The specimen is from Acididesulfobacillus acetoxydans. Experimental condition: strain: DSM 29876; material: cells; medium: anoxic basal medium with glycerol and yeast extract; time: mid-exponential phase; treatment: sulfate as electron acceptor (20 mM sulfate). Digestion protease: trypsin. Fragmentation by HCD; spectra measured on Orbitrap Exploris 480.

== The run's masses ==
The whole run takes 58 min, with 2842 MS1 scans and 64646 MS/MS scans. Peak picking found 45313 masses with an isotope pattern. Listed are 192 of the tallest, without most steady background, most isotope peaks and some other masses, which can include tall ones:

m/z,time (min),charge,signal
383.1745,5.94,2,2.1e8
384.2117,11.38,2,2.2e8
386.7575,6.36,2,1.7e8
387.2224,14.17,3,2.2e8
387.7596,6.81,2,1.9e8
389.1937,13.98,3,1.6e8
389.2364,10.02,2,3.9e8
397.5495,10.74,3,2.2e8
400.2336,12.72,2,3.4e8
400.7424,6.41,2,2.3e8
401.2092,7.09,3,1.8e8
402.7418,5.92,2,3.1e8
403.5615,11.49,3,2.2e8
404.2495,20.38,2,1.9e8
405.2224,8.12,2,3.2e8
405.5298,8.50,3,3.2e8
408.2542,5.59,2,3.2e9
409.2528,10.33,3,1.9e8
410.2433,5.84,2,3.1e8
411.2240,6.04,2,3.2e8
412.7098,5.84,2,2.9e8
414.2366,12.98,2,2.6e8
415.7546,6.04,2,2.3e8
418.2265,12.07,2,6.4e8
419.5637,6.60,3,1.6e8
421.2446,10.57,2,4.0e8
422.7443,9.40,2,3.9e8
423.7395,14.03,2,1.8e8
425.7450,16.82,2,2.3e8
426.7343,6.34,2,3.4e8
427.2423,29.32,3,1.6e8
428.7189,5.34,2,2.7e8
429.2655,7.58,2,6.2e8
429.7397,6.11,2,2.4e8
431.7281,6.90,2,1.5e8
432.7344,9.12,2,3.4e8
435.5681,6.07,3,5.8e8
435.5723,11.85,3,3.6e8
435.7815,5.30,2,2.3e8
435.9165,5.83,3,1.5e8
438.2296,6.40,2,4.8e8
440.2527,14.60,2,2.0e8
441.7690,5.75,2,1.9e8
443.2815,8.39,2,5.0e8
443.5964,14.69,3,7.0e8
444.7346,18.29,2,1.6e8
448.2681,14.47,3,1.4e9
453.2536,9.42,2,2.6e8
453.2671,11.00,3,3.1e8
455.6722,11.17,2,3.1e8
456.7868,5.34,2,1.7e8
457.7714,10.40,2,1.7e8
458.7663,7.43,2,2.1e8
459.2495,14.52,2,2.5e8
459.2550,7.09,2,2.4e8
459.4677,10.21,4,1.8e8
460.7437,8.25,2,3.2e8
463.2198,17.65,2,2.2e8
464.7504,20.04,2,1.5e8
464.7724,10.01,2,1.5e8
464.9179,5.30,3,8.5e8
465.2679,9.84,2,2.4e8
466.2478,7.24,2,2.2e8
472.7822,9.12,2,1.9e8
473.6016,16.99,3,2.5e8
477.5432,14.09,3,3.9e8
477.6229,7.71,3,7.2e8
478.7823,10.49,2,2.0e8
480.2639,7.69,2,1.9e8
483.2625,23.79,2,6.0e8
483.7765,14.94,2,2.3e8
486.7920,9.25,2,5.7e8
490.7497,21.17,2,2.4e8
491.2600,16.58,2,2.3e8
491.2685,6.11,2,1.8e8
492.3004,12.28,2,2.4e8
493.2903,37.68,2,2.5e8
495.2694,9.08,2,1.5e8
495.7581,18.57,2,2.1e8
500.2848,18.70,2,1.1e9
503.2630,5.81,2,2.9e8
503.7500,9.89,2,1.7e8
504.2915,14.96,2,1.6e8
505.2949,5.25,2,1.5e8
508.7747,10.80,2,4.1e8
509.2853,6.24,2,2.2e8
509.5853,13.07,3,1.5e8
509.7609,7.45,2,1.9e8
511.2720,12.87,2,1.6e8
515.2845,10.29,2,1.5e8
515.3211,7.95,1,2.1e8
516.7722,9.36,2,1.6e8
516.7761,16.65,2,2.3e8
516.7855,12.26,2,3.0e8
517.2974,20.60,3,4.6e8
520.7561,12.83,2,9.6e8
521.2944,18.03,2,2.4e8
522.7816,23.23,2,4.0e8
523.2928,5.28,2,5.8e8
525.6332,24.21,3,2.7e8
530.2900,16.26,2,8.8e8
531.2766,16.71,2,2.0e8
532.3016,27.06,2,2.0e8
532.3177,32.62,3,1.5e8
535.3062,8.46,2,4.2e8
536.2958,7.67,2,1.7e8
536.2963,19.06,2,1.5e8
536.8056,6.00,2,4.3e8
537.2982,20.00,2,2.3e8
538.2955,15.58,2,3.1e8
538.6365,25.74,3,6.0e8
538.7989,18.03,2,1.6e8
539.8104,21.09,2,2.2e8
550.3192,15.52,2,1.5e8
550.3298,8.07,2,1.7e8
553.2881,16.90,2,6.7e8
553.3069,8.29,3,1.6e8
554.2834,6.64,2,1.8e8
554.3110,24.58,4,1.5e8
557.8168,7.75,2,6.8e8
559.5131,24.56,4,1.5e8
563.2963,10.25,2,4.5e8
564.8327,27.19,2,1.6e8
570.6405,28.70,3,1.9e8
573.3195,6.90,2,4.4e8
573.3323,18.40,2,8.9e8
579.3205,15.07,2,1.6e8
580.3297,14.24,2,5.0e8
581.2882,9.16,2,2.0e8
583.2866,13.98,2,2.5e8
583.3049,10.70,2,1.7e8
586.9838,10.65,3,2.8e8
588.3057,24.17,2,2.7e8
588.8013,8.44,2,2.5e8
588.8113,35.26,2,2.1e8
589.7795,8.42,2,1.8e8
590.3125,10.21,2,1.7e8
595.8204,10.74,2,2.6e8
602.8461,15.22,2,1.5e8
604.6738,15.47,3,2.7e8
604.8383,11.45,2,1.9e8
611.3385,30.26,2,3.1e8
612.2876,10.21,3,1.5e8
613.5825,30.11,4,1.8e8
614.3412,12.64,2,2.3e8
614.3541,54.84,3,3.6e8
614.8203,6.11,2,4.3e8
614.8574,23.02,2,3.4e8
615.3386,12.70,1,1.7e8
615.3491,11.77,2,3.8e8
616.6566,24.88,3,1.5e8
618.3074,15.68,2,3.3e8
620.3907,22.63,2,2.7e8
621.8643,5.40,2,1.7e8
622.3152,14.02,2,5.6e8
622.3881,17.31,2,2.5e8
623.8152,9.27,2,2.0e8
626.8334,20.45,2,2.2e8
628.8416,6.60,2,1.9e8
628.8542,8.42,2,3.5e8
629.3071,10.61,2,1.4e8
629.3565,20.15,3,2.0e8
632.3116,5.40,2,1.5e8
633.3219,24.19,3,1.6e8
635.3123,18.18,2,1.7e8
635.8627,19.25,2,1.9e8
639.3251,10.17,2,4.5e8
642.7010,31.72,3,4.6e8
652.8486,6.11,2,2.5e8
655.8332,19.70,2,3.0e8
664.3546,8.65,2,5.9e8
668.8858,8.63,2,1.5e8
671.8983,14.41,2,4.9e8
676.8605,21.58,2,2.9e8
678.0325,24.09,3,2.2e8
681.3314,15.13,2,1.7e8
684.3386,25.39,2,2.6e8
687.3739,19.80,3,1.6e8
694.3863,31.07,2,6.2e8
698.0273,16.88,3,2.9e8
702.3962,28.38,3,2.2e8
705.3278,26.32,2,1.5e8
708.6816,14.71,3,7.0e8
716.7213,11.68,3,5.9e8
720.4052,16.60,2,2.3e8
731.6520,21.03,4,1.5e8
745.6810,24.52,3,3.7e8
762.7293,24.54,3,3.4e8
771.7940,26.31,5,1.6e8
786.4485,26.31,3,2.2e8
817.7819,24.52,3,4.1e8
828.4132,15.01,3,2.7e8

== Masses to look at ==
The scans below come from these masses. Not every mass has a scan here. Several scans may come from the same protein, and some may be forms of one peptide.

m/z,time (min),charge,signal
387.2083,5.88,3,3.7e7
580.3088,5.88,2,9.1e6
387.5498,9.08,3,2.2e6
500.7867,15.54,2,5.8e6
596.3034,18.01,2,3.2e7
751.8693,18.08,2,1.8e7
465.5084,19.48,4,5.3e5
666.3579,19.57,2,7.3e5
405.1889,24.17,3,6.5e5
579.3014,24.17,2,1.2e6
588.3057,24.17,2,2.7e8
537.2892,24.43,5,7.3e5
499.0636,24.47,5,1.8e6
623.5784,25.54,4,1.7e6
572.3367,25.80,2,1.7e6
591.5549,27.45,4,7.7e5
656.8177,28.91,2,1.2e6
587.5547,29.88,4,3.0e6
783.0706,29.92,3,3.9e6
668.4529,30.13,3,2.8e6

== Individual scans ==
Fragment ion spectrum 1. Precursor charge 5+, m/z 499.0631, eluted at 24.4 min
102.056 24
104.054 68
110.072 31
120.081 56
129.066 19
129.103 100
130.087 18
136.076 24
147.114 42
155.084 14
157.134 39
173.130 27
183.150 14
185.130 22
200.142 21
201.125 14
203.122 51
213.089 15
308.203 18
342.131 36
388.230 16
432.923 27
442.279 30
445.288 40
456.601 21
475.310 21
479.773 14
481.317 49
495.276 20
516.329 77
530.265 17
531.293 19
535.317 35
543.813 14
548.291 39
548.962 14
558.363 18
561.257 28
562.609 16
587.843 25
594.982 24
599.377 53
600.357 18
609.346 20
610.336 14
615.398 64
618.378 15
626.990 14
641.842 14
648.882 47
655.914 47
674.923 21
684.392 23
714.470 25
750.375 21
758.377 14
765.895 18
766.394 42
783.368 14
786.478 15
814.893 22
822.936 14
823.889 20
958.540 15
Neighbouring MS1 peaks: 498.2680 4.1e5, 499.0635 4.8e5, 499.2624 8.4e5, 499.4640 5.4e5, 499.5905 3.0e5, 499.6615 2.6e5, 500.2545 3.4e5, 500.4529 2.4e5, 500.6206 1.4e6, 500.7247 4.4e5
Rank 1: MVNIAM(+15.99)HGHNPVLSEMVVAAARK
Chance of being right: 0.55
Alternative assignments: M(+15.99)VNIAMHGHNPVLSEMVVAAARK (prob. 0.35)
Same sequence; the site is what is uncertain.
Peak labels for the leading candidate:
102.056 24 immonium E
104.054 68 immonium M
110.072 31 immonium H
120.081 56 ?
129.066 19 ?
129.103 100 y1-H2O
130.087 18 y1-NH3
136.076 24 ?
147.114 42 y1
155.084 14 ?
157.134 39 ?
173.130 27 ?
183.150 14 ?
185.130 22 ?
200.142 21 ?
201.125 14 ?
203.122 51 a2
213.089 15 ?
308.203 18 y6++
342.131 36 ?
388.230 16 ?
432.923 27 ?
442.279 30 ?
445.288 40 y4
456.601 21 ?
475.310 21 ?
479.773 14 ?
481.317 49 ?
495.276 20 ?
516.329 77 y5
530.265 17 ?
531.293 19 y10++
535.317 35 ?
543.813 14 ?
548.291 39 ?
548.962 14 ?
558.363 18 ?
561.257 28 b10++
562.609 16 ?
587.843 25 y11++
594.982 24 ?
599.377 53 ?
600.357 18 ?
609.346 20 ?
610.336 14 ?
615.398 64 y6
618.378 15 ?
626.990 14 ?
641.842 14 ?
648.882 47 ?
655.914 47 ?
674.923 21 ?
684.392 23 ?
714.470 25 y7
750.375 21 b14-H2O++
758.377 14 ?
765.895 18 ?
766.394 42 ?
783.368 14 ?
786.478 15 ?
814.893 22 b15-H2O++
822.936 14 ?
823.889 20 b15++
958.540 15 ?

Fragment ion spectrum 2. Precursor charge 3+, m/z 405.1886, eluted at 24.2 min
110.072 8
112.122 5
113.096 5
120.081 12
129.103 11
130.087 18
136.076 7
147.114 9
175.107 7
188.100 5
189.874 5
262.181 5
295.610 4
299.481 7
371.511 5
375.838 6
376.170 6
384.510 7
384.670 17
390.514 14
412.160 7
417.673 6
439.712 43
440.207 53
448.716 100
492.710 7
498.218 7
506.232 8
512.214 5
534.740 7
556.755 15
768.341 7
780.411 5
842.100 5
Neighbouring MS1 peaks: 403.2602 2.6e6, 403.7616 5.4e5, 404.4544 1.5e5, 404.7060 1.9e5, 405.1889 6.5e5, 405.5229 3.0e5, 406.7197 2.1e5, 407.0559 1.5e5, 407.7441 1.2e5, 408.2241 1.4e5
Rank 1: TTDPGALEMLK, carrying a calcium ion in place of two protons (+37.947 Da) at an undetermined site
Chance of being right: 0.40
Alternative assignments: other (prob. 0.60)
Peak labels:
110.072 8 ?
112.122 5 ?
113.096 5 ?
120.081 12 ?
129.103 11 y1-H2O
130.087 18 y1-NH3
136.076 7 ?
147.114 9 y1
175.107 7 a2
188.100 5 ?
189.874 5 ?
262.181 5 ?
295.610 4 ?
299.481 7 y8+++
371.511 5 ?
375.838 6 ?
376.170 6 ?
384.510 7 ?
384.670 17 ?
390.514 14 ?
412.160 7 ?
417.673 6 ?
439.712 43 y8-H2O++
440.207 53 y8-NH3++
448.716 100 y8++
492.710 7 ?
498.218 7 ?
506.232 8 y9++
512.214 5 ?
534.740 7 ?
556.755 15 y10++
768.341 7 ?
780.411 5 ?
842.100 5 ?

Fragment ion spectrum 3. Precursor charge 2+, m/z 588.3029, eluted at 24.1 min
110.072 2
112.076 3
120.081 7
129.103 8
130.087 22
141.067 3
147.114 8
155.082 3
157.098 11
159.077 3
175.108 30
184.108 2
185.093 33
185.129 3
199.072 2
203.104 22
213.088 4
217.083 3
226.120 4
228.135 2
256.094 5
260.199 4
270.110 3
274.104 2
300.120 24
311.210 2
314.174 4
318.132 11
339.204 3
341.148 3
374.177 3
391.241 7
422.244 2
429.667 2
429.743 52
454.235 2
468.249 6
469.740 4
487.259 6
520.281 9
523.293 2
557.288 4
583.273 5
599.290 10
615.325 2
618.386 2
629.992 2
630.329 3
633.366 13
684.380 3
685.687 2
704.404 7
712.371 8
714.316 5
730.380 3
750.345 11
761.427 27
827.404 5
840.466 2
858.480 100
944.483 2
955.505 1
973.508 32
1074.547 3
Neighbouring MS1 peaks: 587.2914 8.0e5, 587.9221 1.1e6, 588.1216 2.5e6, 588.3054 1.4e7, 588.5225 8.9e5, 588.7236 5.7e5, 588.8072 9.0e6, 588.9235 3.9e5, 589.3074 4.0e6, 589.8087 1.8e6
Rank 1: TTDPGALEMLK
Chance of being right: 0.99
Alternative assignments: nothing close
Peak labels:
110.072 2 ?
112.076 3 ?
120.081 7 ?
129.103 8 y1-H2O
130.087 22 y1-NH3
141.067 3 ?
147.114 8 y1
155.082 3 int. PG
157.098 11 ?
159.077 3 ?
175.108 30 a2
184.108 2 ?
185.093 33 b2-H2O
185.129 3 int. AL
199.072 2 int. TD-H2O
203.104 22 b2
213.088 4 int. DP
217.083 3 int. TD
226.120 4 int. PGA
228.135 2 ?
256.094 5 ?
260.199 4 y2
270.110 3 int. DPG
274.104 2 ?
300.120 24 b3-H2O
311.210 2 ?
314.174 4 int. ALE
318.132 11 b3
339.204 3 int. PGAL
341.148 3 int. DPGA
374.177 3 int. LEM
391.241 7 y3
422.244 2 ?
429.667 2 ?
429.743 52 y8++
454.235 2 ?
468.249 6 int. PGALE
469.740 4 ?
487.259 6 y9++
520.281 9 y4
523.293 2 ?
557.288 4 ?
583.273 5 ?
599.290 10 int. PGALEM
615.325 2 ?
618.386 2 ?
629.992 2 ?
630.329 3 ?
633.366 13 y5
684.380 3 ?
685.687 2 ?
704.404 7 y6
712.371 8 ?
714.316 5 ?
730.380 3 ?
750.345 11 ?
761.427 27 y7
827.404 5 ?
840.466 2 y8-H2O
858.480 100 y8
944.483 2 ?
955.505 1 y9-H2O
973.508 32 y9
1074.547 3 y10

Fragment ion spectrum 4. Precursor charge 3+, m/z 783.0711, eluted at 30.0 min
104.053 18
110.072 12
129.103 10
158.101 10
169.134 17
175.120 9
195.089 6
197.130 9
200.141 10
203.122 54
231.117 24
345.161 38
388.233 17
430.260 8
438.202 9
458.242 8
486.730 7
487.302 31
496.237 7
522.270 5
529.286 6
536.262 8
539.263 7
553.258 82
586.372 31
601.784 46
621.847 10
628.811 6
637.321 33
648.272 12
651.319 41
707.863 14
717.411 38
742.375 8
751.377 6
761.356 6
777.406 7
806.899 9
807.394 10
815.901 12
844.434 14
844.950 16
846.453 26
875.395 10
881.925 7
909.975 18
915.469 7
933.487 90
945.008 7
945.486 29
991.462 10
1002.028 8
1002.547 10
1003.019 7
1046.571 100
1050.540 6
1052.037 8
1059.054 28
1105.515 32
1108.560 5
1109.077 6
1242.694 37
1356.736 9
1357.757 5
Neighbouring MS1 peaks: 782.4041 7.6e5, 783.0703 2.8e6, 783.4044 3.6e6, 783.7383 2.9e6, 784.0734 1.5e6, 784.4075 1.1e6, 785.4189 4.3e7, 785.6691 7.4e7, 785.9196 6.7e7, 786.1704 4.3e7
Rank 1: MVNIAMHGHNPVLSEMVVAAAR
Chance of being right: 0.99
Alternative assignments: nothing close
Peak labels:
104.053 18 immonium M
110.072 12 immonium H
129.103 10 ?
158.101 10 ?
169.134 17 int. PV-CO
175.120 9 y1
195.089 6 int. HG
197.130 9 int. PV
200.141 10 ?
203.122 54 a2
231.117 24 b2
345.161 38 b3
388.233 17 y4
430.260 8 ?
438.202 9 ?
458.242 8 b4
486.730 7 ?
487.302 31 y5
496.237 7 b9++
522.270 5 ?
529.286 6 b5
536.262 8 ?
539.263 7 ?
553.258 82 b10++
586.372 31 y6
601.784 46 b11++
621.847 10 y12++
628.811 6 ?
637.321 33 ?
648.272 12 ?
651.319 41 b12++
707.863 14 b13++
717.411 38 y7
742.375 8 b14-H2O++
751.377 6 b14++
761.356 6 ?
777.406 7 ?
806.899 9 b15-H2O++
807.394 10 b15-NH3++
815.901 12 b15++
844.434 14 y16++
844.950 16 ?
846.453 26 y8
875.395 10 ?
881.925 7 ?
909.975 18 y17++
915.469 7 y9-H2O
933.487 90 y9
945.008 7 ?
945.486 29 y18++
991.462 10 b9
1002.028 8 y19++
1002.547 10 ?
1003.019 7 ?
1046.571 100 y10
1050.540 6 y20-NH3++
1052.037 8 ?
1059.054 28 y20++
1105.515 32 b10
1108.560 5 ?
1109.077 6 ?
1242.694 37 y12
1356.736 9 y13
1357.757 5 ?

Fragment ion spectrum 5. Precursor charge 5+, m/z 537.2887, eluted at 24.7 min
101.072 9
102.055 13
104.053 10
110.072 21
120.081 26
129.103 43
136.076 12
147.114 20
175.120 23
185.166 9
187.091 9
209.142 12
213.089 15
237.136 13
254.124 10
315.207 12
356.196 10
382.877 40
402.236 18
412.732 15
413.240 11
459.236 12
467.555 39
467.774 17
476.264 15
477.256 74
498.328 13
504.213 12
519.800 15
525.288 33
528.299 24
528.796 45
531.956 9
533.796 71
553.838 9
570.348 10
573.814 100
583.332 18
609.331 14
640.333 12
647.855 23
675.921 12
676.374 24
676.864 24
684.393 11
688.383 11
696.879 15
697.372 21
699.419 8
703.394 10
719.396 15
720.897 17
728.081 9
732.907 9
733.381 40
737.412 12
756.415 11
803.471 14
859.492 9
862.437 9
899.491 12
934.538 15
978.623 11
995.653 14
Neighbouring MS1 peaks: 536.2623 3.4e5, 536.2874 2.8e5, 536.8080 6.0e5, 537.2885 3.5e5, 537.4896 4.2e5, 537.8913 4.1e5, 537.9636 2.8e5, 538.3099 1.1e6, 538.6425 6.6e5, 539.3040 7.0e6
Rank 1: HVLHTVHELVEGNAPDYQIKSPAK
Chance of being right: 0.99
Alternative assignments: nothing close
Peak labels:
101.072 9 immonium Q
102.055 13 immonium E
104.053 10 ?
110.072 21 immonium H
120.081 26 ?
129.103 43 y1-H2O
136.076 12 immonium Y
147.114 20 y1
175.120 23 ?
185.166 9 ?
187.091 9 ?
209.142 12 a2
213.089 15 int. PD
237.136 13 b2
254.124 10 ?
315.207 12 y3
356.196 10 b9+++
382.877 40 y10+++
402.236 18 y4
412.732 15 b7++
413.240 11 ?
459.236 12 ?
467.555 39 ?
467.774 17 y8++
476.264 15 ?
477.256 74 b8++
498.328 13 ?
504.213 12 int. PDYQ
519.800 15 ?
525.288 33 y9++
528.299 24 ?
528.796 45 ?
531.956 9 ?
533.796 71 b9++
553.838 9 ?
570.348 10 ?
573.814 100 y10++
583.332 18 b10++
609.331 14 y11++
640.333 12 ?
647.855 23 b11++
675.921 12 ?
676.374 24 ?
676.864 24 ?
684.393 11 ?
688.383 11 ?
696.879 15 ?
697.372 21 ?
699.419 8 ?
703.394 10 ?
719.396 15 ?
720.897 17 ?
728.081 9 ?
732.907 9 ?
733.381 40 b13++
737.412 12 ?
756.415 11 ?
803.471 14 ?
859.492 9 ?
862.437 9 ?
899.491 12 ?
934.538 15 y8
978.623 11 ?
995.653 14 ?

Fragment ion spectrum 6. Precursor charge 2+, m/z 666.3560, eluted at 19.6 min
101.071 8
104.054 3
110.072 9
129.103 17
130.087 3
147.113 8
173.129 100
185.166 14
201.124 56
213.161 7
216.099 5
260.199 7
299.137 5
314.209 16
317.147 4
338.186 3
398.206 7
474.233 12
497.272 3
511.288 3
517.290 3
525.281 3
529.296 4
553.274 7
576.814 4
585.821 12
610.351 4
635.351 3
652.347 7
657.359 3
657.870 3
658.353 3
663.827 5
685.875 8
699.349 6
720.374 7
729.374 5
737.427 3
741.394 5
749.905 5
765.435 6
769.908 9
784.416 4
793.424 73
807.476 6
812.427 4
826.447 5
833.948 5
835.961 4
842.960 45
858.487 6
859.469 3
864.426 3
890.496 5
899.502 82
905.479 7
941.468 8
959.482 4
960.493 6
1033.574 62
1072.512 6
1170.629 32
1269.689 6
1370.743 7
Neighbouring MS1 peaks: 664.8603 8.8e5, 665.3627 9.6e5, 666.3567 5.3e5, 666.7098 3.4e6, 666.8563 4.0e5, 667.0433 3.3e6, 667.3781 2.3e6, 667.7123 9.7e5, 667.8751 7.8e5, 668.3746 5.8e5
Compared with scan 3, the neutral mass is about 156.11 Da heavier. Recurring here: that scan's y1, y2 and y8. Shifted by that mass: scan 3's b3 to 474.233 (b4 here).
Rank 1: RTTDPGALEMLK
Chance of being right: 0.85
Alternative assignments: other (prob. 0.15)
Peak labels:
101.071 8 ?
104.054 3 immonium M
110.072 9 ?
129.103 17 y1-H2O
130.087 3 y1-NH3
147.113 8 y1
173.129 100 ?
185.166 14 ?
201.124 56 ?
213.161 7 ?
216.099 5 ?
260.199 7 y2
299.137 5 ?
314.209 16 ?
317.147 4 ?
338.186 3 ?
398.206 7 b8-NH3++
474.233 12 b4
497.272 3 ?
511.288 3 ?
517.290 3 ?
525.281 3 ?
529.296 4 ?
553.274 7 b5-H2O
576.814 4 ?
585.821 12 ?
610.351 4 ?
635.351 3 ?
652.347 7 ?
657.359 3 p-H2O++
657.870 3 ?
658.353 3 ?
663.827 5 ?
685.875 8 ?
699.349 6 b7
720.374 7 ?
729.374 5 ?
737.427 3 ?
741.394 5 ?
749.905 5 ?
765.435 6 ?
769.908 9 ?
784.416 4 ?
793.424 73 ?
807.476 6 ?
812.427 4 b8
826.447 5 ?
833.948 5 ?
835.961 4 ?
842.960 45 ?
858.487 6 y8
859.469 3 ?
864.426 3 ?
890.496 5 ?
899.502 82 ?
905.479 7 ?
941.468 8 b9
959.482 4 ?
960.493 6 ?
1033.574 62 ?
1072.512 6 b10
1170.629 32 ?
1269.689 6 ?
1370.743 7 ?

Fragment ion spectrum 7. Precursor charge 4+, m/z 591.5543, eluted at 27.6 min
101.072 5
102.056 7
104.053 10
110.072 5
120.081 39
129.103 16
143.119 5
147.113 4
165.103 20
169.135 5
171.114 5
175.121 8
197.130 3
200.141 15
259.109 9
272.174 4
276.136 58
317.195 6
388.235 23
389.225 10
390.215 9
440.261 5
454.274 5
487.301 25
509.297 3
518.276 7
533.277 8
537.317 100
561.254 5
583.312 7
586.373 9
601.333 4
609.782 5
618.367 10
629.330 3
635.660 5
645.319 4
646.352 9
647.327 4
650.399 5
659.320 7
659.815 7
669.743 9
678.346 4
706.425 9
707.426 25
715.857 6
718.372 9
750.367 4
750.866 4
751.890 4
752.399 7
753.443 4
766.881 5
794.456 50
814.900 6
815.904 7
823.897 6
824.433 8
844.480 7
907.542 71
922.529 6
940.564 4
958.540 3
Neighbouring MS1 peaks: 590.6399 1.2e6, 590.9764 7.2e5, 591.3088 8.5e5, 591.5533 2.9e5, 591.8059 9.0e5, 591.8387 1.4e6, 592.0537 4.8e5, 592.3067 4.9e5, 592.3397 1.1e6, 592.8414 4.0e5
Against scan 4, this peptide measures about 16.00 Da heavier. Recurring here: scan 4's y1, y4, y5 and y6. Moved by the same mass, divided by the ion's charge: scan 4's b10++ to 561.254, b11++ to 609.782, b12++ to 659.320, b13++ to 715.857, b15++ to 823.897.
Rank 1: MVNIAM(+15.99)HGHNPVLSEMVVAAAR
Chance of being right: 0.60
Alternative assignments: M(+15.99)VNIAMHGHNPVLSEMVVAAAR (prob. 0.30)
Same sequence; the site is what is uncertain.
Peak labels for the leading candidate:
101.072 5 ?
102.056 7 immonium E
104.053 10 immonium M
110.072 5 immonium H
120.081 39 ?
129.103 16 ?
143.119 5 ?
147.113 4 ?
165.103 20 ?
169.135 5 ?
171.114 5 ?
175.121 8 y1
197.130 3 ?
200.141 15 ?
259.109 9 ?
272.174 4 ?
276.136 58 ?
317.195 6 y3
388.235 23 y4
389.225 10 ?
390.215 9 ?
440.261 5 ?
454.274 5 ?
487.301 25 y5
509.297 3 ?
518.276 7 ?
533.277 8 ?
537.317 100 ?
561.254 5 b10++
583.312 7 ?
586.373 9 y6
601.333 4 ?
609.782 5 b11++
618.367 10 ?
629.330 3 ?
635.660 5 ?
645.319 4 ?
646.352 9 ?
647.327 4 ?
650.399 5 ?
659.320 7 b12++
659.815 7 ?
669.743 9 ?
678.346 4 ?
706.425 9 ?
707.426 25 ?
715.857 6 b13++
718.372 9 ?
750.367 4 b14-H2O++
750.866 4 b14-NH3++
751.890 4 ?
752.399 7 ?
753.443 4 ?
766.881 5 ?
794.456 50 ?
814.900 6 b15-H2O++
815.904 7 ?
823.897 6 b15++
824.433 8 ?
844.480 7 ?
907.542 71 ?
922.529 6 ?
940.564 4 ?
958.540 3 ?
Probably mixed in: FQLSGIPPAPR/2 at m/z 591.84, with 272.174 -> y2; 276.136 -> b2; 440.261 -> y4; 533.277 -> b5; 537.317 -> y5; 650.399 -> y6; 707.426 -> y7; 794.456 -> y8; 907.542 -> y9

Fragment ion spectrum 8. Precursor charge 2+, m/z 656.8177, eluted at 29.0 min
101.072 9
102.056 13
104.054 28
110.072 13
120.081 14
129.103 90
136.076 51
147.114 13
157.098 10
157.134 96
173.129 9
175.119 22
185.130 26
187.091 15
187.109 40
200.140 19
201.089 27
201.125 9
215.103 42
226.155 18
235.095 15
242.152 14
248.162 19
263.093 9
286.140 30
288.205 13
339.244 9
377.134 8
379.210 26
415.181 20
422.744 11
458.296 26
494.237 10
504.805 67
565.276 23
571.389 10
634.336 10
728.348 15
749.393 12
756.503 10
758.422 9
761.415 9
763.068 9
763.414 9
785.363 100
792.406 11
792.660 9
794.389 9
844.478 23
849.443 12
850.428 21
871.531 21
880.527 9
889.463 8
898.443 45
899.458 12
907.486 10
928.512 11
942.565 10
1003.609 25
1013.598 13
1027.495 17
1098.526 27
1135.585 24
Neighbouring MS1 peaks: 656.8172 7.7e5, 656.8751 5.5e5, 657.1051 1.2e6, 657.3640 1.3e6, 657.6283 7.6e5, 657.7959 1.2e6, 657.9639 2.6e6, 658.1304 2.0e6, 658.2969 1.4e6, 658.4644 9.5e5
Rank 1: DVAELGYADFGR
Chance of being right: 0.99
Alternative assignments: nothing close
Peak labels:
101.072 9 ?
102.056 13 immonium E
104.054 28 ?
110.072 13 ?
120.081 14 immonium F
129.103 90 ?
136.076 51 immonium Y
147.114 13 ?
157.098 10 ?
157.134 96 ?
173.129 9 ?
175.119 22 y1
185.130 26 ?
187.091 15 ?
187.109 40 a2
200.140 19 ?
201.089 27 ?
201.125 9 ?
215.103 42 b2
226.155 18 ?
235.095 15 ?
242.152 14 ?
248.162 19 ?
263.093 9 ?
286.140 30 b3
288.205 13 ?
339.244 9 ?
377.134 8 ?
379.210 26 y3
415.181 20 b4
422.744 11 ?
458.296 26 ?
494.237 10 y4
504.805 67 ?
565.276 23 y5
571.389 10 ?
634.336 10 ?
728.348 15 ?
749.393 12 ?
756.503 10 ?
758.422 9 ?
761.415 9 ?
763.068 9 ?
763.414 9 ?
785.363 100 y7
792.406 11 ?
792.660 9 ?
794.389 9 ?
844.478 23 ?
849.443 12 ?
850.428 21 ?
871.531 21 ?
880.527 9 ?
889.463 8 ?
898.443 45 y8
899.458 12 ?
907.486 10 ?
928.512 11 ?
942.565 10 ?
1003.609 25 ?
1013.598 13 ?
1027.495 17 y9
1098.526 27 y10
1135.585 24 ?
Probably mixed in: AIGVEVAHGGSILDYEAADGKLPLTK/4 at m/z 656.86, with 147.114 -> y1; 185.130 -> b2; 242.152 -> b3; 248.162 -> y2; 458.296 -> y4; 756.503 -> y7; 871.531 -> y8; 942.565 -> y9; 1013.598 -> y10

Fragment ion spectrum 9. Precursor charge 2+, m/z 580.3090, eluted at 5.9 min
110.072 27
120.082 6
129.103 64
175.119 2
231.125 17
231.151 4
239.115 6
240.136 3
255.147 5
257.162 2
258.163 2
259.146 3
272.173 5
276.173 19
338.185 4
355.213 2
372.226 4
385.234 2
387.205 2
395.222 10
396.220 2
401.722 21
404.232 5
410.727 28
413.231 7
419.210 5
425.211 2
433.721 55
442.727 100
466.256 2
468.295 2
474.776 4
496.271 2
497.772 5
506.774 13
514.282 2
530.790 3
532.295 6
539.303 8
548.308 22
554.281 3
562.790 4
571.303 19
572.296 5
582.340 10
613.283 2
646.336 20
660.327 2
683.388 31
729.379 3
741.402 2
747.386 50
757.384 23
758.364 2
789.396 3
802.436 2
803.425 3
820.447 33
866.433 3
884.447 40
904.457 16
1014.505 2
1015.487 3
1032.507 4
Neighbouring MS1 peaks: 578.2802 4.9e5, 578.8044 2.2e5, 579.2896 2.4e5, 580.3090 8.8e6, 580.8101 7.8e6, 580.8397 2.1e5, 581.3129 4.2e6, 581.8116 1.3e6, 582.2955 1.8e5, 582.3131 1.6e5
Rank 1: FKHTNIM(+15.99)PR
Chance of being right: 0.99
Alternative assignments: nothing close
Peak labels:
110.072 27 immonium H
120.082 6 immonium F
129.103 64 ?
175.119 2 y1
231.125 17 ?
231.151 4 ?
239.115 6 int. HT
240.136 3 ?
255.147 5 y2-NH3
257.162 2 ?
258.163 2 b2-H2O
259.146 3 b2-NH3
272.173 5 y2
276.173 19 b2
338.185 4 ?
355.213 2 y3-CH4SO
372.226 4 ?
385.234 2 a3
387.205 2 ?
395.222 10 b3-H2O
396.220 2 ?
401.722 21 ?
404.232 5 ?
410.727 28 y7-CH4SO++
413.231 7 b3
419.210 5 y3
425.211 2 ?
433.721 55 y7-H2O++
442.727 100 y7++
466.256 2 ?
468.295 2 y4-CH4SO
474.776 4 y8-CH4SO++
496.271 2 b4-H2O
497.772 5 y8-H2O++
506.774 13 y8++
514.282 2 b4
530.790 3 ?
532.295 6 y4
539.303 8 ?
548.308 22 p-CH4SO++
554.281 3 ?
562.790 4 ?
571.303 19 p-H2O++
572.296 5 ?
582.340 10 y5-CH4SO
613.283 2 ?
646.336 20 y5
660.327 2 ?
683.388 31 y6-CH4SO
729.379 3 y6-H2O
741.402 2 b6
747.386 50 y6
757.384 23 ?
758.364 2 ?
789.396 3 ?
802.436 2 ?
803.425 3 ?
820.447 33 y7-CH4SO
866.433 3 y7-H2O
884.447 40 y7
904.457 16 ?
1014.505 2 ?
1015.487 3 ?
1032.507 4 ?
Probably mixed in: KQFPSGGSPQK/2 at m/z 580.81, with 257.162 -> b2; 372.226 -> y3; 404.232 -> b3; 757.384 -> y8; 789.396 -> b8; 904.457 -> y9; 1014.505 -> b10

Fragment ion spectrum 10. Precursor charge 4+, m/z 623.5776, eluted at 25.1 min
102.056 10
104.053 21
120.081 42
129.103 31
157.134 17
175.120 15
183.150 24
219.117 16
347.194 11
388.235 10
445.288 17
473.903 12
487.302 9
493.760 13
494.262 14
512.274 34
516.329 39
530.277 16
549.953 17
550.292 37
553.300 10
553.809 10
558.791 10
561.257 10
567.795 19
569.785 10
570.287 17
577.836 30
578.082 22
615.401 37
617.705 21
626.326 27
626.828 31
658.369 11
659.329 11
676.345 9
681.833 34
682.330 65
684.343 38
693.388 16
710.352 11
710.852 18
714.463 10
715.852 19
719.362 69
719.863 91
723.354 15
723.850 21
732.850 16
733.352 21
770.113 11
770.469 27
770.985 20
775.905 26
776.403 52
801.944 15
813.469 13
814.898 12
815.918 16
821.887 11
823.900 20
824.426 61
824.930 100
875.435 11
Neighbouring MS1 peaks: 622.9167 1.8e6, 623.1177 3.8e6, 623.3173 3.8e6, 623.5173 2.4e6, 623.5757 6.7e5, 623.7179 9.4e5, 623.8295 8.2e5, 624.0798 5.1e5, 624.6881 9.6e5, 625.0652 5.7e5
Rank 1: MVNIAM(+15.99)HGHNPVLSEMVVAAARK
Chance of being right: 0.50
Alternative assignments: M(+15.99)VNIAMHGHNPVLSEMVVAAARK (prob. 0.35)
Same sequence; the site is what is uncertain.
Peak labels for the leading candidate:
102.056 10 immonium E
104.053 21 immonium M
120.081 42 ?
129.103 31 y1-H2O
157.134 17 ?
175.120 15 ?
183.150 24 ?
219.117 16 ?
347.194 11 ?
388.235 10 ?
445.288 17 y4
473.903 12 ?
487.302 9 ?
493.760 13 ?
494.262 14 ?
512.274 34 ?
516.329 39 y5
530.277 16 ?
549.953 17 ?
550.292 37 ?
553.300 10 ?
553.809 10 ?
558.791 10 ?
561.257 10 b10++
567.795 19 ?
569.785 10 ?
570.287 17 ?
577.836 30 ?
578.082 22 ?
615.401 37 y6
617.705 21 ?
626.326 27 ?
626.828 31 ?
658.369 11 ?
659.329 11 b18+++
676.345 9 ?
681.833 34 ?
682.330 65 ?
684.343 38 ?
693.388 16 ?
710.352 11 ?
710.852 18 ?
714.463 10 y7
715.852 19 b13++
719.362 69 ?
719.863 91 ?
723.354 15 ?
723.850 21 ?
732.850 16 ?
733.352 21 ?
770.113 11 ?
770.469 27 ?
770.985 20 ?
775.905 26 ?
776.403 52 ?
801.944 15 ?
813.469 13 ?
814.898 12 b15-H2O++
815.918 16 ?
821.887 11 ?
823.900 20 b15++
824.426 61 ?
824.930 100 ?
875.435 11 ?

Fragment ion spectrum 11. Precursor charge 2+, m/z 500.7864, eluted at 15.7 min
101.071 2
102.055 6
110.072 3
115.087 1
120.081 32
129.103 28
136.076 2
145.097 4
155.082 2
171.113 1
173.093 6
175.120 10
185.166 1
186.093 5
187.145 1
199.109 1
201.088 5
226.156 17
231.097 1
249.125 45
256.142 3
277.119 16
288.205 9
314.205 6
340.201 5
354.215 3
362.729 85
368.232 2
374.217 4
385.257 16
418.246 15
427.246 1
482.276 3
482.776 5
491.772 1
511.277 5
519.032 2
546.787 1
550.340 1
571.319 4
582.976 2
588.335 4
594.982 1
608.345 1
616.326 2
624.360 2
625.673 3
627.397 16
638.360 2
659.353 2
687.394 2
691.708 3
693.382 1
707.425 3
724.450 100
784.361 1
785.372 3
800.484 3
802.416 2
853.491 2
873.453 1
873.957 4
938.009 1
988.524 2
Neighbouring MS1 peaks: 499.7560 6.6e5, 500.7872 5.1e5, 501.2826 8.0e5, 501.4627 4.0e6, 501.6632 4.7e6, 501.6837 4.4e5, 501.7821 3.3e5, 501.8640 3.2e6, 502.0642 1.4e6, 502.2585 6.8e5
Rank 1: FEPKNPLR
Chance of being right: 0.99
Alternative assignments: nothing close
Peak labels:
101.071 2 ?
102.055 6 immonium E
110.072 3 ?
115.087 1 ?
120.081 32 immonium F
129.103 28 ?
136.076 2 ?
145.097 4 ?
155.082 2 ?
171.113 1 ?
173.093 6 ?
175.120 10 y1
185.166 1 ?
186.093 5 ?
187.145 1 ?
199.109 1 ?
201.088 5 ?
226.156 17 int. PK
231.097 1 ?
249.125 45 a2
256.142 3 ?
277.119 16 b2
288.205 9 y2
314.205 6 y5++
340.201 5 int. PKN
354.215 3 y6-NH3++
362.729 85 y6++
368.232 2 y3-NH3
374.217 4 ?
385.257 16 y3
418.246 15 y7-H2O++
427.246 1 y7++
482.276 3 y4-NH3
482.776 5 ?
491.772 1 ?
511.277 5 ?
519.032 2 ?
546.787 1 ?
550.340 1 int. PKNPL
571.319 4 ?
582.976 2 ?
588.335 4 ?
594.982 1 ?
608.345 1 ?
616.326 2 ?
624.360 2 ?
625.673 3 ?
627.397 16 y5
638.360 2 ?
659.353 2 ?
687.394 2 ?
691.708 3 ?
693.382 1 ?
707.425 3 y6-NH3
724.450 100 y6
784.361 1 ?
785.372 3 ?
800.484 3 ?
802.416 2 ?
853.491 2 y7
873.453 1 ?
873.957 4 ?
938.009 1 ?
988.524 2 ?

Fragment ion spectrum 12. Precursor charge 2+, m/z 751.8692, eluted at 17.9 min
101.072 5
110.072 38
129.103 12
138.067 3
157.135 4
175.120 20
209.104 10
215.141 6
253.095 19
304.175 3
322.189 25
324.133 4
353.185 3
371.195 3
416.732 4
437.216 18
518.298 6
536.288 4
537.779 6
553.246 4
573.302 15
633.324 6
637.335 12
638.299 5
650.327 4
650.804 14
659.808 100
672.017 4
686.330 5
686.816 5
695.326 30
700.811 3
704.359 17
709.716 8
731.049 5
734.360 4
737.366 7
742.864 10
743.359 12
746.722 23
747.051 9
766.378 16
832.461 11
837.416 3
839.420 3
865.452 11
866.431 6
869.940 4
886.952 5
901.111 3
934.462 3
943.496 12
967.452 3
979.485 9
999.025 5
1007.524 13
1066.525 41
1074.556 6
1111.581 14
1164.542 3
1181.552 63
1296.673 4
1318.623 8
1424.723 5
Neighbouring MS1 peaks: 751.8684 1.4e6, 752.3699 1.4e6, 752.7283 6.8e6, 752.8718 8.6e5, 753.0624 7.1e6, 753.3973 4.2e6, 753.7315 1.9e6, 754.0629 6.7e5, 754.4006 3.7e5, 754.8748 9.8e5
Rank 1: IAHDSNVETVFDR
Chance of being right: 0.99
Alternative assignments: nothing close
Peak labels:
101.072 5 ?
110.072 38 immonium H
129.103 12 ?
138.067 3 ?
157.135 4 a2
175.120 20 y1
209.104 10 int. AH
215.141 6 ?
253.095 19 int. HD
304.175 3 b3-H2O
322.189 25 b3
324.133 4 int. AHD
353.185 3 ?
371.195 3 ?
416.732 4 ?
437.216 18 b4
518.298 6 ?
536.288 4 y4
537.779 6 ?
553.246 4 ?
573.302 15 ?
633.324 6 ?
637.335 12 y5
638.299 5 b6
650.327 4 ?
650.804 14 y11-H2O++
659.808 100 y11++
672.017 4 ?
686.330 5 y12-H2O++
686.816 5 y12-NH3++
695.326 30 y12++
700.811 3 ?
704.359 17 ?
709.716 8 ?
731.049 5 ?
734.360 4 ?
737.366 7 b7
742.864 10 p-H2O++
743.359 12 p-NH3++
746.722 23 ?
747.051 9 ?
766.378 16 y6
832.461 11 ?
837.416 3 ?
839.420 3 ?
865.452 11 y7
866.431 6 ?
869.940 4 ?
886.952 5 ?
901.111 3 ?
934.462 3 ?
943.496 12 ?
967.452 3 b9
979.485 9 y8
999.025 5 ?
1007.524 13 ?
1066.525 41 b10
1074.556 6 ?
1111.581 14 ?
1164.542 3 y10-NH3
1181.552 63 y10
1296.673 4 ?
1318.623 8 y11
1424.723 5 ?
Probably mixed in: ELQIVRAEGDAGGQKADETLR/3 at m/z 752.73, with 371.195 -> b3; 518.298 -> y4; 633.324 -> y5; 704.359 -> y6; 832.461 -> y7; 1074.556 -> y10; 1111.581 -> b10; 1424.723 -> b14

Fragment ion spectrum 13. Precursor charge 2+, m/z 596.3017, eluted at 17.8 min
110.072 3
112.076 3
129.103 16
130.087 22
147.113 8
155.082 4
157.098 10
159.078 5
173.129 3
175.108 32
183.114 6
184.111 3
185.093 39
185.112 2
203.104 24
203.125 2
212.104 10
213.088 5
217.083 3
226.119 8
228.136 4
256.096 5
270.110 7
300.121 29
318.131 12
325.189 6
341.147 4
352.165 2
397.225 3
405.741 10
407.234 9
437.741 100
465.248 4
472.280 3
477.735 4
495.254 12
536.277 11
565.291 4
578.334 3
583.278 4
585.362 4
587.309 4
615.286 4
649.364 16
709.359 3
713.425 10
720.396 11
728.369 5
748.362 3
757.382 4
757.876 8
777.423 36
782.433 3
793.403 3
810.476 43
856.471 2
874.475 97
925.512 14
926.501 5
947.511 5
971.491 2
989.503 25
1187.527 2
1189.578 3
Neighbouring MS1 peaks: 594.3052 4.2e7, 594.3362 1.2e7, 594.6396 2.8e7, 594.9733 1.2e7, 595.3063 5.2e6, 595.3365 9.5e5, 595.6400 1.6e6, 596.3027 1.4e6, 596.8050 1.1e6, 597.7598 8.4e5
Relative to scan 3, this peptide measures about 16.00 Da heavier. The peaks in common include scan 3's b2, b3 and y1. Moved by the same mass: that scan's y3 to 407.234, y4 to 536.277, y5 to 649.364, y6 to 720.396, y7 to 777.423.
Rank 1: TTDPGALEM(+15.99)LK
Chance of being right: 0.99
Alternative assignments: nothing close
Peak labels:
110.072 3 ?
112.076 3 ?
129.103 16 y1-H2O
130.087 22 y1-NH3
147.113 8 y1
155.082 4 int. PG
157.098 10 ?
159.078 5 ?
173.129 3 ?
175.108 32 a2
183.114 6 ?
184.111 3 ?
185.093 39 b2-H2O
185.112 2 ?
203.104 24 b2
203.125 2 ?
212.104 10 ?
213.088 5 int. DP
217.083 3 int. TD
226.119 8 int. PGA
228.136 4 ?
256.096 5 ?
270.110 7 int. DPG
300.121 29 b3-H2O
318.131 12 b3
325.189 6 ?
341.147 4 int. DPGA
352.165 2 ?
397.225 3 ?
405.741 10 y8-CH4SO++
407.234 9 y3
437.741 100 y8++
465.248 4 ?
472.280 3 y4-CH4SO
477.735 4 ?
495.254 12 y9++
536.277 11 y4
565.291 4 ?
578.334 3 ?
583.278 4 ?
585.362 4 y5-CH4SO
587.309 4 ?
615.286 4 int. PGALEM(+15.99)
649.364 16 y5
709.359 3 ?
713.425 10 y7-CH4SO
720.396 11 y6
728.369 5 ?
748.362 3 ?
757.382 4 ?
757.876 8 ?
777.423 36 y7
782.433 3 ?
793.403 3 ?
810.476 43 y8-CH4SO
856.471 2 y8-H2O
874.475 97 y8
925.512 14 ?
926.501 5 ?
947.511 5 ?
971.491 2 y9-H2O
989.503 25 y9
1187.527 2 ?
1189.578 3 ?

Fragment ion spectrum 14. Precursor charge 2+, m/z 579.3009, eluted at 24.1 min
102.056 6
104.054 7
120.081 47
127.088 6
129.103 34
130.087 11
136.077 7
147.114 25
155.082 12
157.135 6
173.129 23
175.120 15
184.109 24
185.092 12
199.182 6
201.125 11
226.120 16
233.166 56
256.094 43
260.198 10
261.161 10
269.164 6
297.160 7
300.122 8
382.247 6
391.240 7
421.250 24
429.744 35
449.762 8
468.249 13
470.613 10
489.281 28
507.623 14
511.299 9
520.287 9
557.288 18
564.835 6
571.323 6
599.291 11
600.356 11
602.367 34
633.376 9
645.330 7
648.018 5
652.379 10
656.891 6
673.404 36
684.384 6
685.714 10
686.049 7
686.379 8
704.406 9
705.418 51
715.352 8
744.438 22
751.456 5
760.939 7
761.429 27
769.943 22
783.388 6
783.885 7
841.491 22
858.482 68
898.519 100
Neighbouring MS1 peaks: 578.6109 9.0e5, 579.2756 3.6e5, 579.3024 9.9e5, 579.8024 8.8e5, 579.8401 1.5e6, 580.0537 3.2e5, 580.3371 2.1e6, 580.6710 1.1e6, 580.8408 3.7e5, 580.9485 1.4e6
Rank 1: TT(-18.01)DPGALEMLK
Chance of being right: 0.50
Alternative assignments: T(-18.01)TDPGALEMLK (prob. 0.30); TTD(-18.01)PGALEMLK (prob. 0.10)
Same sequence; the site is what is uncertain.
Peak labels for the leading candidate:
102.056 6 immonium E
104.054 7 immonium M
120.081 47 ?
127.088 6 ?
129.103 34 y1-H2O
130.087 11 y1-NH3
136.077 7 ?
147.114 25 y1
155.082 12 ?
157.135 6 ?
173.129 23 ?
175.120 15 ?
184.109 24 ?
185.092 12 b2
199.182 6 ?
201.125 11 ?
226.120 16 int. PGA
233.166 56 ?
256.094 43 ?
260.198 10 y2
261.161 10 ?
269.164 6 ?
297.160 7 ?
300.122 8 b3
382.247 6 ?
391.240 7 y3
421.250 24 ?
429.744 35 y8++
449.762 8 ?
468.249 13 int. PGALE
470.613 10 ?
489.281 28 ?
507.623 14 ?
511.299 9 ?
520.287 9 y4
557.288 18 ?
564.835 6 ?
571.323 6 ?
599.291 11 int. PGALEM
600.356 11 ?
602.367 34 ?
633.376 9 y5
645.330 7 ?
648.018 5 ?
652.379 10 ?
656.891 6 ?
673.404 36 ?
684.384 6 ?
685.714 10 ?
686.049 7 ?
686.379 8 ?
704.406 9 y6
705.418 51 ?
715.352 8 ?
744.438 22 ?
751.456 5 ?
760.939 7 ?
761.429 27 y7
769.943 22 ?
783.388 6 ?
783.885 7 ?
841.491 22 ?
858.482 68 y8
898.519 100 ?

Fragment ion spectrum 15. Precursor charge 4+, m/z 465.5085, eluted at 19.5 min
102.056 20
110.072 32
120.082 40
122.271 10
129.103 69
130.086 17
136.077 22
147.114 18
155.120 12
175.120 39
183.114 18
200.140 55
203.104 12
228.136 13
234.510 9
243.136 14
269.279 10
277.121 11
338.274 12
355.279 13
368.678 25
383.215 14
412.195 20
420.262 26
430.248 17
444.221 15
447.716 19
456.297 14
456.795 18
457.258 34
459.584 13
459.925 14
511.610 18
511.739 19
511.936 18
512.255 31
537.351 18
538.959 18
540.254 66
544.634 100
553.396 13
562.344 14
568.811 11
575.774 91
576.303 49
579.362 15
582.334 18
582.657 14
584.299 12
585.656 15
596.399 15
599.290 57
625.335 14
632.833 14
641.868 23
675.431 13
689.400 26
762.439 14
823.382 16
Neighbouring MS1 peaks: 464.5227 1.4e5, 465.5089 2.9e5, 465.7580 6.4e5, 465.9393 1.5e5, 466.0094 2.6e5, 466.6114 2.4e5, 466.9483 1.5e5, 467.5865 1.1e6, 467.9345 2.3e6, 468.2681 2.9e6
Rank 1: NLVRLIAGGAASHSEHAR
Chance of being right: 0.99
Alternative assignments: nothing close
Peak labels:
102.056 20 immonium E
110.072 32 immonium H
120.082 40 ?
122.271 10 ?
129.103 69 ?
130.086 17 ?
136.077 22 ?
147.114 18 ?
155.120 12 ?
175.120 39 y1
183.114 18 ?
200.140 55 a2
203.104 12 ?
228.136 13 b2
234.510 9 ?
243.136 14 ?
269.279 10 ?
277.121 11 ?
338.274 12 ?
355.279 13 ?
368.678 25 y6++
383.215 14 y3
412.195 20 y7++
420.262 26 ?
430.248 17 ?
444.221 15 ?
447.716 19 y8++
456.297 14 ?
456.795 18 ?
457.258 34 ?
459.584 13 ?
459.925 14 ?
511.610 18 y15+++
511.739 19 y10++
511.936 18 ?
512.255 31 y4
537.351 18 ?
538.959 18 ?
540.254 66 y11++
544.634 100 y16+++
553.396 13 ?
562.344 14 b12++
568.811 11 ?
575.774 91 y12++
576.303 49 ?
579.362 15 b5-NH3
582.334 18 y17+++
582.657 14 ?
584.299 12 ?
585.656 15 ?
596.399 15 b5
599.290 57 y5
625.335 14 ?
632.833 14 ?
641.868 23 ?
675.431 13 ?
689.400 26 ?
762.439 14 ?
823.382 16 y7

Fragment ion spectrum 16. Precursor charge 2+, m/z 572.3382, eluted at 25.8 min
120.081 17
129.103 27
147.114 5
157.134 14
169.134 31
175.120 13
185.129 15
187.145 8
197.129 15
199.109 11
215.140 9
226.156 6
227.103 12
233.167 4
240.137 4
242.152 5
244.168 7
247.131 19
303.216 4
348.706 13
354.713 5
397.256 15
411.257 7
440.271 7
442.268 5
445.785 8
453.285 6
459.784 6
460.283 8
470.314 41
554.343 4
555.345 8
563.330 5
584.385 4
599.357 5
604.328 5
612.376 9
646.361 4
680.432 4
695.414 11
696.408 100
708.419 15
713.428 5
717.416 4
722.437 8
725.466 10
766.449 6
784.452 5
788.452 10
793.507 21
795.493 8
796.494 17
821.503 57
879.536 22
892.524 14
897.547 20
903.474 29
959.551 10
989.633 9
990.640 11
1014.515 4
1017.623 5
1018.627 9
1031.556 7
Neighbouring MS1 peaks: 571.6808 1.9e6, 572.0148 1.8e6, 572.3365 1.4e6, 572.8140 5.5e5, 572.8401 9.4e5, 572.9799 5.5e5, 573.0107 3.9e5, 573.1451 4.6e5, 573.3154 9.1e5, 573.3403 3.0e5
Rank 1: LAEKLGIATLD
Chance of being right: 0.99
Alternative assignments: nothing close
Peak labels:
120.081 17 ?
129.103 27 ?
147.114 5 ?
157.134 14 a2
169.134 31 ?
175.120 13 ?
185.129 15 b2
187.145 8 ?
197.129 15 ?
199.109 11 ?
215.140 9 ?
226.156 6 ?
227.103 12 ?
233.167 4 ?
240.137 4 ?
242.152 5 int. GIA
244.168 7 ?
247.131 19 y2
303.216 4 ?
348.706 13 ?
354.713 5 b7-NH3++
397.256 15 ?
411.257 7 ?
440.271 7 b9-H2O++
442.268 5 b4
445.785 8 ?
453.285 6 ?
459.784 6 ?
460.283 8 ?
470.314 41 ?
554.343 4 ?
555.345 8 b5
563.330 5 p-H2O++
584.385 4 a6
599.357 5 ?
604.328 5 ?
612.376 9 b6
646.361 4 ?
680.432 4 ?
695.414 11 ?
696.408 100 ?
708.419 15 b7-NH3
713.428 5 ?
717.416 4 ?
722.437 8 ?
725.466 10 b7
766.449 6 ?
784.452 5 ?
788.452 10 ?
793.507 21 ?
795.493 8 ?
796.494 17 b8
821.503 57 ?
879.536 22 b9-H2O
892.524 14 ?
897.547 20 b9
903.474 29 ?
959.551 10 y9
989.633 9 ?
990.640 11 ?
1014.515 4 ?
1017.623 5 ?
1018.627 9 ?
1031.556 7 ?

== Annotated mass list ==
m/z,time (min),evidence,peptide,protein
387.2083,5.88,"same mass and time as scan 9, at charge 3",FKHTNIM(+15.99)PR,Carbon monoxide dehydrogenase (A0A8S0WZ83)
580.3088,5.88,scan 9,FKHTNIM(+15.99)PR,Carbon monoxide dehydrogenase (A0A8S0WZ83)
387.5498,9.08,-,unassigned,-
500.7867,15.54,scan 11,FEPKNPLR,Carbon monoxide dehydrogenase (A0A8S0WZ83)
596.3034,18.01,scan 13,TTDPGALEM(+15.99)LK,Carbon monoxide dehydrogenase (A0A8S0WZ83)
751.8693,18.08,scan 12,IAHDSNVETVFDR,Carbon monoxide dehydrogenase (A0A8S0WZ83)
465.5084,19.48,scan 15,NLVRLIAGGAASHSEHAR,Carbon monoxide dehydrogenase (A0A8S0WZ83)
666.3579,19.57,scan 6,RTTDPGALEMLK,Carbon monoxide dehydrogenase (A0A8S0WZ83)
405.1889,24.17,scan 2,"TTDPGALEMLK plus a calcium ion in place of two protons (+37.947 Da), site not determined (only a guess)","Carbon monoxide dehydrogenase (A0A8S0WZ83), if the peptide is right"
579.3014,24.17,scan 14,TT(-18.01)DPGALEMLK (site uncertain),Carbon monoxide dehydrogenase (A0A8S0WZ83)
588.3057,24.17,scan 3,TTDPGALEMLK,Carbon monoxide dehydrogenase (A0A8S0WZ83)
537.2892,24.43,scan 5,HVLHTVHELVEGNAPDYQIKSPAK,Carbon monoxide dehydrogenase (A0A8S0WZ83)
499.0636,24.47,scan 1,MVNIAM(+15.99)HGHNPVLSEMVVAAARK (site uncertain),Carbon monoxide dehydrogenase (A0A8S0WZ83)
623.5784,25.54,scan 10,MVNIAM(+15.99)HGHNPVLSEMVVAAARK (site uncertain),Carbon monoxide dehydrogenase (A0A8S0WZ83)
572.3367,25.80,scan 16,LAEKLGIATLD,Carbon monoxide dehydrogenase (A0A8S0WZ83)
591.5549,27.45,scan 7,MVNIAM(+15.99)HGHNPVLSEMVVAAAR (site uncertain),Carbon monoxide dehydrogenase (A0A8S0WZ83)
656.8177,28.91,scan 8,DVAELGYADFGR,Carbon monoxide dehydrogenase (A0A8S0WZ83)
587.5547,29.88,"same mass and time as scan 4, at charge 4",MVNIAMHGHNPVLSEMVVAAAR,Carbon monoxide dehydrogenase (A0A8S0WZ83)
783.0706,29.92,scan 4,MVNIAMHGHNPVLSEMVVAAAR,Carbon monoxide dehydrogenase (A0A8S0WZ83)
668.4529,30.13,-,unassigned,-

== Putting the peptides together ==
- Scans 1, 3, 4, 5, 6, 7, 8, 9, 10, 11, 12, 13, 14, 15 and 16: 11 peptides of Carbon monoxide dehydrogenase (DEACI_1305, A0A8S0WZ83). These scans cover residues 20-51, 101-142, 146-156, 165-176, 197-205 and 274-296 of its 672 residues. Scan 2 may belong here too.